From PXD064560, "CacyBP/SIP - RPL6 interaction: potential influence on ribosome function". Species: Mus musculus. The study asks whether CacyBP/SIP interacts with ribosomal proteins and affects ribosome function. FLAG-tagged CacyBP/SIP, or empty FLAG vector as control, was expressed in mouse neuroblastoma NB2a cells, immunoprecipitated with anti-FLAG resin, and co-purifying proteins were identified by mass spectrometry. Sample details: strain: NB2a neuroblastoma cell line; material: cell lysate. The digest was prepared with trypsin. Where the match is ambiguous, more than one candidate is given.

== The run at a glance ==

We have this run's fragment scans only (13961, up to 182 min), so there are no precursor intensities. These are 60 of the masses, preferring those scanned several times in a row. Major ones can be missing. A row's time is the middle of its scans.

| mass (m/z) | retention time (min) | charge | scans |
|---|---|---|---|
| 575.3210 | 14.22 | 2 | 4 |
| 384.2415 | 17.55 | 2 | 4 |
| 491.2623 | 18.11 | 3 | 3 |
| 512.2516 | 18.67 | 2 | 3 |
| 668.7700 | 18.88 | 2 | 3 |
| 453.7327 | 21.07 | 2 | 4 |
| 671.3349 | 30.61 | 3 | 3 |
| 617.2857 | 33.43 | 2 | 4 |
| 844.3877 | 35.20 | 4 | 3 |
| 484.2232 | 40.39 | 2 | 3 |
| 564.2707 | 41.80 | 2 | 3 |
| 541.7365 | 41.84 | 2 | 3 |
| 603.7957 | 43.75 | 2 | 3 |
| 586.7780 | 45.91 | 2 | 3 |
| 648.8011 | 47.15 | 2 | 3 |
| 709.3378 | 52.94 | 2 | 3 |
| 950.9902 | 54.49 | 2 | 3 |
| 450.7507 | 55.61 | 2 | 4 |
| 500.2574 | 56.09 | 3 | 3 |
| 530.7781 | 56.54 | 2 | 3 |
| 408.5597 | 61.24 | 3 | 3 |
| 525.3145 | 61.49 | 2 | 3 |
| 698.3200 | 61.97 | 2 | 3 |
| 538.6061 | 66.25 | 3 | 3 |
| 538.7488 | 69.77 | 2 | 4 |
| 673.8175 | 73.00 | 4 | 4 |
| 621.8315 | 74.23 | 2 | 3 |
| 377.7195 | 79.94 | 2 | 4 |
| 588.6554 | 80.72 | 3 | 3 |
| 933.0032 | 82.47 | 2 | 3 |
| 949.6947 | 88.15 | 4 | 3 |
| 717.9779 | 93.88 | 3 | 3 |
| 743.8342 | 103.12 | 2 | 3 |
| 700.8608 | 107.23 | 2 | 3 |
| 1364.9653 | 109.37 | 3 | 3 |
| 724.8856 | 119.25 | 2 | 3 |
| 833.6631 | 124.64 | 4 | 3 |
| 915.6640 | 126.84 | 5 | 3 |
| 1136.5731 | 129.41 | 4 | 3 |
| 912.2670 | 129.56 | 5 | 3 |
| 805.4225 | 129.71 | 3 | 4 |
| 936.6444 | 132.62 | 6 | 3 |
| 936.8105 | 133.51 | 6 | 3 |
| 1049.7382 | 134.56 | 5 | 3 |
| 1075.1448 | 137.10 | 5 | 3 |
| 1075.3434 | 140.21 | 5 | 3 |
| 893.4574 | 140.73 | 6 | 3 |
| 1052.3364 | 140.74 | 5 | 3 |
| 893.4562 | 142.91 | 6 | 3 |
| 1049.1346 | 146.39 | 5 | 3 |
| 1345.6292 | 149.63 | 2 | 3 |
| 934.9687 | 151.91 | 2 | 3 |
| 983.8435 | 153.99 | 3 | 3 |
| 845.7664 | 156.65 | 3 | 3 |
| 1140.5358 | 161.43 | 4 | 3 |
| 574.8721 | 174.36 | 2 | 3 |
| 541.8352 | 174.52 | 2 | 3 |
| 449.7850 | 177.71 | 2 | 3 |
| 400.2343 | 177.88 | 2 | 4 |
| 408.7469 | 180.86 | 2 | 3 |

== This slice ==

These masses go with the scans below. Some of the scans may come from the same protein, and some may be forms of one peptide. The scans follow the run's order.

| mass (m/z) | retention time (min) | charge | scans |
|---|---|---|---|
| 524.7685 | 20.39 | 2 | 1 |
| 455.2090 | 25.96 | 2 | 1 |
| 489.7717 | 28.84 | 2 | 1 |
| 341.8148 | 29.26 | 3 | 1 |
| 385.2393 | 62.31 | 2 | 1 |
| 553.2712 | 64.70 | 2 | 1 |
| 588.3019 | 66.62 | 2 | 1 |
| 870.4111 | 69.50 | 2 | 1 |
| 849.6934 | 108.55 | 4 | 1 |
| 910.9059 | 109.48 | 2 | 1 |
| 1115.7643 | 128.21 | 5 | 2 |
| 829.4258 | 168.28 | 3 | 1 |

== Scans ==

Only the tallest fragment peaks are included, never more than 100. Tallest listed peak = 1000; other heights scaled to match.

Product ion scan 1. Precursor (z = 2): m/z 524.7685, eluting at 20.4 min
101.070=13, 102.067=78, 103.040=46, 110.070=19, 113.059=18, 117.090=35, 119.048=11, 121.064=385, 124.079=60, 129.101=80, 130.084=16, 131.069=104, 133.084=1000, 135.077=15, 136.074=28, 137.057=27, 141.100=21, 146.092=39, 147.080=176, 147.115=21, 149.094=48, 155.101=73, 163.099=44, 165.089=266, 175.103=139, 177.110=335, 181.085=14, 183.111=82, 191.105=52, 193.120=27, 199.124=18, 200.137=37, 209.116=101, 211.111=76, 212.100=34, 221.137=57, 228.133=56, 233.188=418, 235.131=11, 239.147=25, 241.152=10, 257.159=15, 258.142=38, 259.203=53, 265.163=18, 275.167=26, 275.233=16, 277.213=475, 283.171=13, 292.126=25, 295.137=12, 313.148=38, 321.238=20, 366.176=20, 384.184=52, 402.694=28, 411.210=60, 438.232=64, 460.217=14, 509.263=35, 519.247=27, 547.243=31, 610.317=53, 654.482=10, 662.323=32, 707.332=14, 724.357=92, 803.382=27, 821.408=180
Best candidate: INPNTAYQK
Reliability: good, 90%
From: Serine/threonine-protein phosphatase 4 regulatory subunit 3A (Ppp4r3a, Q6P2K6) (or a close relative)
Assigned peaks: 101.070 -> imm. Q; 129.101 -> y1-H2O; 130.084 -> y1-NH3; 136.074 -> imm. Y; 147.115 -> y1; 200.137 -> a2; 228.133 -> b2; 257.159 -> y2-H2O; 258.142 -> y2-NH3; 275.167 -> y2; 402.694 -> y7-NH3^2; 411.210 -> y7^2; 438.232 -> y3; 509.263 -> y4; 610.317 -> y5; 707.332 -> y6-NH3; 724.357 -> y6; 821.408 -> y7

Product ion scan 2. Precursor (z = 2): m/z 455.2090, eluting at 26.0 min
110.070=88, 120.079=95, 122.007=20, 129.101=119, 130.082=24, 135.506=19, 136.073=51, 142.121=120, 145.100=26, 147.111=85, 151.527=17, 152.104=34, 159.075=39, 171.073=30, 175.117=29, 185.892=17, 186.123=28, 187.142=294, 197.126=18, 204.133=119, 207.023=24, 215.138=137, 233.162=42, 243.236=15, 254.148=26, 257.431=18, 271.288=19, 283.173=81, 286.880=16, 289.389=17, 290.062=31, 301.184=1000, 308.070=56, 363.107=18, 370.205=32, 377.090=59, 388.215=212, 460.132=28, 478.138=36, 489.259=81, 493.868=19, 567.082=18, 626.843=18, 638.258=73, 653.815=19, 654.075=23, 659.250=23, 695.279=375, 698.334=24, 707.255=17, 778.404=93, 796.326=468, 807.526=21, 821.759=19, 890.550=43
Best candidate: ITGC[Methylthio]TSPGK
Reliability: firm, 99%
From: T-complex protein 1 subunit delta (Cct4, P80315)
Assigned peaks: 129.101 -> y1-H2O; 147.111 -> y1; 159.075 -> internal-TG; 186.123 -> y2-H2O; 187.142 -> a2; 197.126 -> b2-H2O; 204.133 -> y2; 207.023 -> internal-GC[Methylthio]; 215.138 -> b2; 254.148 -> b3-H2O; 283.173 -> y3-H2O; 290.062 -> internal-TGC[Methylthio]-H2O; 301.184 -> y3; 308.070 -> internal-TGC[Methylthio]; 370.205 -> y4-H2O; 388.215 -> y4; 489.259 -> y5; 638.258 -> y6; 695.279 -> y7; 796.326 -> y8

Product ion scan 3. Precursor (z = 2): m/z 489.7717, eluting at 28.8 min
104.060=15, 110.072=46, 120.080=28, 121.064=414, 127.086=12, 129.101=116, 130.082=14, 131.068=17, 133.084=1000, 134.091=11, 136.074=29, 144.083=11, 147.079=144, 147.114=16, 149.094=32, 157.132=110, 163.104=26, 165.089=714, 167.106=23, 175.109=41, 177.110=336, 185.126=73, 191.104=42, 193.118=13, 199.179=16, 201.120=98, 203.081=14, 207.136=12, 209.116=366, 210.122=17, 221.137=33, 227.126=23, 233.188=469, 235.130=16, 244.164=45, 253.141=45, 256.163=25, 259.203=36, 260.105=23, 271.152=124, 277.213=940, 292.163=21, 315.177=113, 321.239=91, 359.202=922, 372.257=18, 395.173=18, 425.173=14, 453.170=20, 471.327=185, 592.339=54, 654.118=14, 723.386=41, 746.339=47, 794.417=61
Best candidate: ALAMGYKPK
Reliability: good, 90%
From: Trifunctional enzyme subunit beta, mitochondrial (Hadhb, Q99JY0)
Assigned peaks: 129.101 -> y1-H2O; 136.074 -> imm. Y; 147.114 -> y1; 157.132 -> a2; 185.126 -> b2; 244.164 -> y2; 256.163 -> b3; 372.257 -> y3; 592.339 -> y5; 723.386 -> y6; 794.417 -> y7

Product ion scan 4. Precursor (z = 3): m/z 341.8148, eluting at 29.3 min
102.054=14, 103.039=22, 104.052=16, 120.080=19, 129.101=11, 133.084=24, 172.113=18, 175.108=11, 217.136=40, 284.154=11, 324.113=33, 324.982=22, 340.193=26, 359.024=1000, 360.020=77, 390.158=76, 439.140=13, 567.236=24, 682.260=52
Best candidate: MLPDKDC[Methylthio]R
Reliability: firm, 99%
From: Cofilin-1 (Cfl1, P18760)
Assigned peaks: 104.052 -> imm. M; 217.136 -> a2; 284.154 -> b5-H2O^2; 324.113 -> y2; 390.158 -> y6^2; 439.140 -> y3; 567.236 -> y4; 682.260 -> y5

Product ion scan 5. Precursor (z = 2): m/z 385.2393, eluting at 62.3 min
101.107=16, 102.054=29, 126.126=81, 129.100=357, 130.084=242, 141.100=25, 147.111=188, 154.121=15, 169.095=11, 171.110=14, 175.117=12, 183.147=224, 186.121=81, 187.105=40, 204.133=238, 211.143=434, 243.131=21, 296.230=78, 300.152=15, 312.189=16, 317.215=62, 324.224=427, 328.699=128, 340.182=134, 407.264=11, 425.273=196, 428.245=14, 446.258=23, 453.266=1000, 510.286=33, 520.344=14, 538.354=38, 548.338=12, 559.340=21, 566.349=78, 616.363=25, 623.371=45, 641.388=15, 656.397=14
Best candidate: LPEILGK
Reliability: firm, 99%
From: MSL complex subunit 3 (Msl3, Q9WVG9) (or a close relative)
Assigned peaks: 101.107 -> imm. K; 102.054 -> imm. E; 129.100 -> y1-H2O; 130.084 -> y1-NH3; 147.111 -> y1; 171.110 -> internal-LG; 183.147 -> a2; 186.121 -> y2-H2O; 187.105 -> y2-NH3; 204.133 -> y2; 211.143 -> b2; 243.131 -> internal-EI; 312.189 -> a3; 317.215 -> y3; 328.699 -> y6^2; 340.182 -> b3; 425.273 -> a4; 453.266 -> b4; 510.286 -> internal-PEILG; 538.354 -> a5; 548.338 -> b5-H2O; 559.340 -> y5; 566.349 -> b5; 623.371 -> b6; 656.397 -> y6

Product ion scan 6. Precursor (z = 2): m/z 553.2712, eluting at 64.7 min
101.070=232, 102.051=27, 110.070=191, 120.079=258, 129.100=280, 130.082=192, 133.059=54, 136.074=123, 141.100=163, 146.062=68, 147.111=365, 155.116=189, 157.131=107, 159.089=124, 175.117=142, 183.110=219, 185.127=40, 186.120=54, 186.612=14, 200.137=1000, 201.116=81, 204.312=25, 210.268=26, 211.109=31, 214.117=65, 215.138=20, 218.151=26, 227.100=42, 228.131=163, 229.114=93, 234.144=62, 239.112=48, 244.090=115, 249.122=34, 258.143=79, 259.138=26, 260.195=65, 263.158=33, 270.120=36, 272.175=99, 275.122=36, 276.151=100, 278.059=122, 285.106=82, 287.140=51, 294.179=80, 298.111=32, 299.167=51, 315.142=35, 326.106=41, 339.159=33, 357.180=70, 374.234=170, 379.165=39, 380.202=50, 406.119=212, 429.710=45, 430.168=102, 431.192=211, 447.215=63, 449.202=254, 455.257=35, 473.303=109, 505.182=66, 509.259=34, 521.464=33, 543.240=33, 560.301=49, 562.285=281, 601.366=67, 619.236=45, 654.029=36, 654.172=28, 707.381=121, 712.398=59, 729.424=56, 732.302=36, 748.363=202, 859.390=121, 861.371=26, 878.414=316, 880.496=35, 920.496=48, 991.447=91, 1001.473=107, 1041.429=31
Best candidate: NIC[Methylthio]QQVNIK
Reliability: firm, 99%
From: Eukaryotic translation initiation factor 3 subunit A (Eif3a, P23116)
Assigned peaks: 101.070 -> imm. Q; 129.100 -> y1-H2O; 147.111 -> y1; 200.137 -> a2; 211.109 -> b2-NH3; 228.131 -> b2; 260.195 -> y2; 374.234 -> y3; 406.119 -> internal-C[Methylthio]QQ; 431.192 -> y7-NH3^2; 455.257 -> internal-QVNI; 473.303 -> y4; 505.182 -> b4; 601.366 -> y5; 712.398 -> y6-NH3; 729.424 -> y6; 732.302 -> b6; 861.371 -> y7-NH3; 878.414 -> y7

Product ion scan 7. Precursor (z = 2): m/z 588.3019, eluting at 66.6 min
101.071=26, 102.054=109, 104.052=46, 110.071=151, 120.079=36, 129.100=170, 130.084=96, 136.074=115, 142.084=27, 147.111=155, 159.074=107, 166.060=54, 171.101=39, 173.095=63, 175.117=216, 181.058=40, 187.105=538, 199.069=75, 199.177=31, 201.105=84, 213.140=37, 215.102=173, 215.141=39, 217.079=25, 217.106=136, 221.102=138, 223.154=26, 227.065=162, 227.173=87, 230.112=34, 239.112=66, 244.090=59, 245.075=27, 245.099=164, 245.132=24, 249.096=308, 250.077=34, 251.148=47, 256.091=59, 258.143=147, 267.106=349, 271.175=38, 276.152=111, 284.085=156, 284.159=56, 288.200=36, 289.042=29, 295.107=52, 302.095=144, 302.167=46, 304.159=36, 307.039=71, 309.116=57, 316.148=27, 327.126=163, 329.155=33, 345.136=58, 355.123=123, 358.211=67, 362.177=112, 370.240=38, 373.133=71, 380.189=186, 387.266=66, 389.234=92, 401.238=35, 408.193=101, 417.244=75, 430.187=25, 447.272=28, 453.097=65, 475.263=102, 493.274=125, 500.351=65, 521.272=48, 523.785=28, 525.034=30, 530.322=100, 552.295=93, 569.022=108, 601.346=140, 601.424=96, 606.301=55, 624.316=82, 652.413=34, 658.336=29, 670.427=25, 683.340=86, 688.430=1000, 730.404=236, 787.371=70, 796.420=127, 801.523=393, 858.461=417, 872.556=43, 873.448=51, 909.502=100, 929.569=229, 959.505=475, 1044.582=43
Best candidate: EHLLMYLEK
Reliability: firm, 99%
From: Tropomodulin-2 (Tmod2, Q9JKK7)
Assigned peaks: 102.054 -> a1; 104.052 -> imm. M; 110.071 -> imm. H; 129.100 -> y1-H2O; 130.084 -> y1-NH3; 136.074 -> imm. Y; 147.111 -> y1; 239.112 -> a2; 249.096 -> b2-H2O; 258.143 -> y2-H2O; 267.106 -> b2; 276.152 -> y2; 358.211 -> internal-LLM; 362.177 -> b3-H2O; 380.189 -> b3; 389.234 -> y3; 408.193 -> internal-LMY; 475.263 -> b4-H2O; 493.274 -> b4; 521.272 -> internal-LLMY; 523.785 -> y8^2; 552.295 -> y4; 606.301 -> b5-H2O; 624.316 -> b5; 683.340 -> y5; 787.371 -> b6; 796.420 -> y6; 909.502 -> y7

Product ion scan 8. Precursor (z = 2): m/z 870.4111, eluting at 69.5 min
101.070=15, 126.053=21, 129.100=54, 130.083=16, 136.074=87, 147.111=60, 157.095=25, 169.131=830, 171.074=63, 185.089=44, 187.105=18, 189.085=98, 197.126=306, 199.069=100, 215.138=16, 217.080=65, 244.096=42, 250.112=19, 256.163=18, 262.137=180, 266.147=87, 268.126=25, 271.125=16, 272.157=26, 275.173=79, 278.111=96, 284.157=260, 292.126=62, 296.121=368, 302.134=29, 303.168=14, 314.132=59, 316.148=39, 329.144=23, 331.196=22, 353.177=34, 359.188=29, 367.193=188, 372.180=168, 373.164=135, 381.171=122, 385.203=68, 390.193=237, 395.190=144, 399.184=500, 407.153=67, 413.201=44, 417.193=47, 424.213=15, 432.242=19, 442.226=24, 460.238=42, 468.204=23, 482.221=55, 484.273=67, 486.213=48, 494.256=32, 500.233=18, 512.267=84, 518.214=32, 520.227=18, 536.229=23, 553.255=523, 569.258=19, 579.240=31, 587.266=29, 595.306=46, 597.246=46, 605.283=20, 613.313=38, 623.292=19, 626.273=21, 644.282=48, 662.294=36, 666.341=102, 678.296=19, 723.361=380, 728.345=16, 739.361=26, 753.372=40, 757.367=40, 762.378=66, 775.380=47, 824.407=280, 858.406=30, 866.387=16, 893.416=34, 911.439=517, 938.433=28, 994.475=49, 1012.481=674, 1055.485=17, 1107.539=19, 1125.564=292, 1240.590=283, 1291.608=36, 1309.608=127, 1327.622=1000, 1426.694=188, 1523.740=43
Best candidate: ESPVSDLTSTGLYQDK
Reliability: firm, 99%
From: Microtubule-associated protein 1B (Map1b, P14873)
Assigned peaks: 101.070 -> imm. Q; 129.100 -> y1-H2O; 130.083 -> y1-NH3; 136.074 -> imm. Y; 147.111 -> y1; 157.095 -> internal-SP-CO; 169.131 -> internal-PV-CO; 185.089 -> internal-SP; 187.105 -> internal-VS; 189.085 -> a2; 197.126 -> internal-PV; 199.069 -> b2-H2O; 215.138 -> internal-LT; 217.080 -> b2; 262.137 -> y2; 266.147 -> internal-SPV-H2O; 272.157 -> internal-TGL; 284.157 -> internal-SPV; 292.126 -> internal-YQ; 296.121 -> b3-H2O; 302.134 -> internal-VSD; 314.132 -> b3; 316.148 -> internal-SDL; 359.188 -> internal-STGL; 372.180 -> y3-H2O; 373.164 -> y3-NH3; 385.203 -> a4; 390.193 -> y3; 395.190 -> b4-H2O; 399.184 -> internal-PVSD; 407.153 -> internal-YQD; 413.201 -> b4; 417.193 -> internal-SDLT; 482.221 -> b5-H2O; 500.233 -> b5; 512.267 -> internal-PVSDL; 536.229 -> y4-NH3; 553.255 -> y4; 597.246 -> b6-H2O; 613.313 -> internal-PVSDLT; 666.341 -> y5; 723.361 -> y6; 728.345 -> b7; 753.372 -> y14-H2O^2; 762.378 -> y14^2; 824.407 -> y7; 893.416 -> y8-H2O; 911.439 -> y8; 994.475 -> y9-H2O; 1012.481 -> y9; 1107.539 -> y10-H2O; 1125.564 -> y10; 1240.590 -> y11; 1309.608 -> y12-H2O; 1327.622 -> y12; 1426.694 -> y13; 1523.740 -> y14

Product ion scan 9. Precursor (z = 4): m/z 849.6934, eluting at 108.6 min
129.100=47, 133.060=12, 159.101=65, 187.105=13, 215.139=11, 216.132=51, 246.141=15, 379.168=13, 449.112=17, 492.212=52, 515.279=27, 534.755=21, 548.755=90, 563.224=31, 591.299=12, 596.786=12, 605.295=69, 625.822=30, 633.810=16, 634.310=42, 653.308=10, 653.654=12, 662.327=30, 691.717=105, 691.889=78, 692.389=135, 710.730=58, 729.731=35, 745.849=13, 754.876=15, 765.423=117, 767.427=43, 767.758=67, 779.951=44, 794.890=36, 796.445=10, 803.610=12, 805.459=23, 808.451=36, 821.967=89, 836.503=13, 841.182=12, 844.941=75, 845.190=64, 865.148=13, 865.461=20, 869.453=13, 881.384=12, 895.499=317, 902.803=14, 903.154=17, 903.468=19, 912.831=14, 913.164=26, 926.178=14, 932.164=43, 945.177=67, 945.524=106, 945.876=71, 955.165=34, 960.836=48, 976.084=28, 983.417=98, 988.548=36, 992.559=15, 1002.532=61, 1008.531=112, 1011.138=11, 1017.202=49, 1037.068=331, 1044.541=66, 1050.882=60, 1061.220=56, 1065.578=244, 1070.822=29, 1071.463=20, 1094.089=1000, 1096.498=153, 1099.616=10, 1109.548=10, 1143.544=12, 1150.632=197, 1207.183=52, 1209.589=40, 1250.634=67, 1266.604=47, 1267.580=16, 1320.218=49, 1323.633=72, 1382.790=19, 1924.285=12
Best candidate: SKPTC[Methylthio]PPPELLGGPSVFIFPPKPKDTLMISR
Reliability: good, 90%
Assigned peaks: 187.105 -> internal-SV; 215.139 -> internal-TL; 216.132 -> b2; 379.168 -> b7^2; 492.212 -> b9^2; 548.755 -> b10^2; 563.224 -> b5; 596.786 -> b11-NH3^2; 605.295 -> b11^2; 633.810 -> b12^2; 653.308 -> b13-H2O^2; 662.327 -> b13^2; 691.717 -> y18^3; 691.889 -> y12^2; 710.730 -> y19^3; 729.731 -> y20^3; 745.849 -> b15-NH3^2; 765.423 -> y13^2; 767.427 -> y21^3; 767.758 -> y21^3+i; 794.890 -> b16-H2O^2; 821.967 -> y14^2; 845.190 -> precursor-H2O^4; 895.499 -> y15^2; 912.831 -> y25^3; 913.164 -> y25^3+i; 945.177 -> y26^3; 945.524 -> y8-H2O; 983.417 -> b9; 988.548 -> y17^2; 1037.068 -> y18^2; 1065.578 -> y19^2; 1094.089 -> y20^2; 1096.498 -> b10; 1150.632 -> y21^2; 1207.183 -> y22^2; 1209.589 -> b11; 1266.604 -> b12; 1320.218 -> y24^2; 1323.633 -> b13; 1382.790 -> y12

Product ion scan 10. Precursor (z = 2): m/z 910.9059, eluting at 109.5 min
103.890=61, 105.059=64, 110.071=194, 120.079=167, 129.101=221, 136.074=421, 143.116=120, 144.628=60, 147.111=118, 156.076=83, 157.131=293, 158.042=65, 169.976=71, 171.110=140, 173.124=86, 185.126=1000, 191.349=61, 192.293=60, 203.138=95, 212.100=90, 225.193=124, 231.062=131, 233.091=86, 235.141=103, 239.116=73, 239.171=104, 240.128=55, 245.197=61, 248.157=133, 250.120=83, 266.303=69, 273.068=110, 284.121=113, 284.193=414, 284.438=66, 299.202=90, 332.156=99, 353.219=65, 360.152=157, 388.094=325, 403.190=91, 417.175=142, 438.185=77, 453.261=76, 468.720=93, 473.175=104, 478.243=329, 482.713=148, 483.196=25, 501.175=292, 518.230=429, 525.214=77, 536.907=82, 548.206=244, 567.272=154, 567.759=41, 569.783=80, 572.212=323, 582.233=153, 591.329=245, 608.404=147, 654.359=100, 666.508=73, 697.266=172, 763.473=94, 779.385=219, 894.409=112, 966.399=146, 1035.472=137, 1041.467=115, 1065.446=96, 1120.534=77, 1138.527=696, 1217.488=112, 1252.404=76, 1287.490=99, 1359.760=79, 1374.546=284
Best candidate: IAVYSC[Methylthio]PFDGMITETK
Reliability: firm, 99%
From: T-complex protein 1 subunit theta (Cct8, P42932)
Assigned peaks: 120.079 -> imm. F; 129.101 -> y1-H2O; 136.074 -> imm. Y; 147.111 -> y1; 157.131 -> a2; 185.126 -> b2; 248.157 -> y2; 284.193 -> b3; 360.152 -> internal-PFD; 417.175 -> internal-DGMI; 478.243 -> y4; 548.206 -> internal-PFDGM; 591.329 -> y5; 779.385 -> y7; 894.409 -> y8; 1041.467 -> y9; 1138.527 -> y10; 1374.546 -> y12

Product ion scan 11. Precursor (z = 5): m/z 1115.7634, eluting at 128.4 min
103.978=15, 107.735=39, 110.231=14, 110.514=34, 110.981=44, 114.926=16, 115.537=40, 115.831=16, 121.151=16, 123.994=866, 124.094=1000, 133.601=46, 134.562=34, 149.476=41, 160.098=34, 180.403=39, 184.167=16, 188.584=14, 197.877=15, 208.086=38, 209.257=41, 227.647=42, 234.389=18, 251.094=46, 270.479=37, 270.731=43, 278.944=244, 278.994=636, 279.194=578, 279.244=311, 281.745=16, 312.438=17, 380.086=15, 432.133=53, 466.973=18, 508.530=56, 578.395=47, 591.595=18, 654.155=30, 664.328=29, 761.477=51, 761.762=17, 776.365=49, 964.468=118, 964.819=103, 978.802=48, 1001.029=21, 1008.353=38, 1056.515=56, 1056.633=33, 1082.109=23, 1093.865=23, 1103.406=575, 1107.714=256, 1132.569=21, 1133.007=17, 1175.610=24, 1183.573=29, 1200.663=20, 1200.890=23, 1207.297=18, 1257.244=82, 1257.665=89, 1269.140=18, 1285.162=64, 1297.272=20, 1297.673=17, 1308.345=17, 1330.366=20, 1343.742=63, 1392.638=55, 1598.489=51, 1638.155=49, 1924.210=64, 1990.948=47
Best candidate: unassigned

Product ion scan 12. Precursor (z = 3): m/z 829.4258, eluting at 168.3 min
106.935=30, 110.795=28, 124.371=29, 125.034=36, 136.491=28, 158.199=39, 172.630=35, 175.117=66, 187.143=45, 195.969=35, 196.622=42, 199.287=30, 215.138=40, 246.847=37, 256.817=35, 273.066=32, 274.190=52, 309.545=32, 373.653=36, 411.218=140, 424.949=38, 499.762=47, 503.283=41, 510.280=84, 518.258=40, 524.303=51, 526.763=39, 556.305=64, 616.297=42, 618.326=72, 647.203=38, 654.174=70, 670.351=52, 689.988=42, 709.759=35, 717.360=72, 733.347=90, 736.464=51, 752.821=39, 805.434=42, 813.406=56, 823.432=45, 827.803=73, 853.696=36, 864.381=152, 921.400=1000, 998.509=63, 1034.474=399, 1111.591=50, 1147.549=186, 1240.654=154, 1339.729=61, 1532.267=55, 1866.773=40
Best candidate: TLSNMGILPALEVILGMDDTQVR
Reliability: firm, 99%
From: Serine/threonine-protein phosphatase 4 regulatory subunit 3A (Ppp4r3a, Q6P2K6)
Assigned peaks: 175.117 -> y1; 187.143 -> a2; 215.138 -> b2; 274.190 -> y2; 618.326 -> y5; 717.360 -> b7; 733.347 -> y6; 813.406 -> b8-NH3; 823.432 -> precursor-H2O^3; 864.381 -> y7; 921.400 -> y8; 1034.474 -> y9; 1240.654 -> b12; 1339.729 -> b13

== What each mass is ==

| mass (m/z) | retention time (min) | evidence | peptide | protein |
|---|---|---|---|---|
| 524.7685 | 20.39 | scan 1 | INPNTAYQK | Ppp4r3a (or a close relative) |
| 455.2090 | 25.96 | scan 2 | ITGC[Methylthio]TSPGK | Cct4 |
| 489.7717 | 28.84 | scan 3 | ALAMGYKPK | Hadhb |
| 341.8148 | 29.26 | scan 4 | MLPDKDC[Methylthio]R | Cfl1 |
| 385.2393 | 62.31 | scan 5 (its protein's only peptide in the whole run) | LPEILGK | Msl3 (or a close relative) (rests on one peptide) |
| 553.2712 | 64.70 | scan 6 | NIC[Methylthio]QQVNIK | Eif3a |
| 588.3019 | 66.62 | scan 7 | EHLLMYLEK | Tmod2 |
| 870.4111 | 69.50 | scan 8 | ESPVSDLTSTGLYQDK | Map1b |
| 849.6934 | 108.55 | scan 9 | SKPTC[Methylthio]PPPELLGGPSVFIFPPKPKDTLMISR | - |
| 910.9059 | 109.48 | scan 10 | IAVYSC[Methylthio]PFDGMITETK | Cct8 |
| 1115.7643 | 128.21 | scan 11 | no label | - |
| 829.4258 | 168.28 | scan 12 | TLSNMGILPALEVILGMDDTQVR | Ppp4r3a |

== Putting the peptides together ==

- Scans 1 and 12: 2 peptides of Serine/threonine-protein phosphatase 4 regulatory subunit 3A (Ppp4r3a, Q6P2K6). These scans cover residues 56-64 and 356-378 of its 820 residues. 1 of the peptides could also come from a close relative.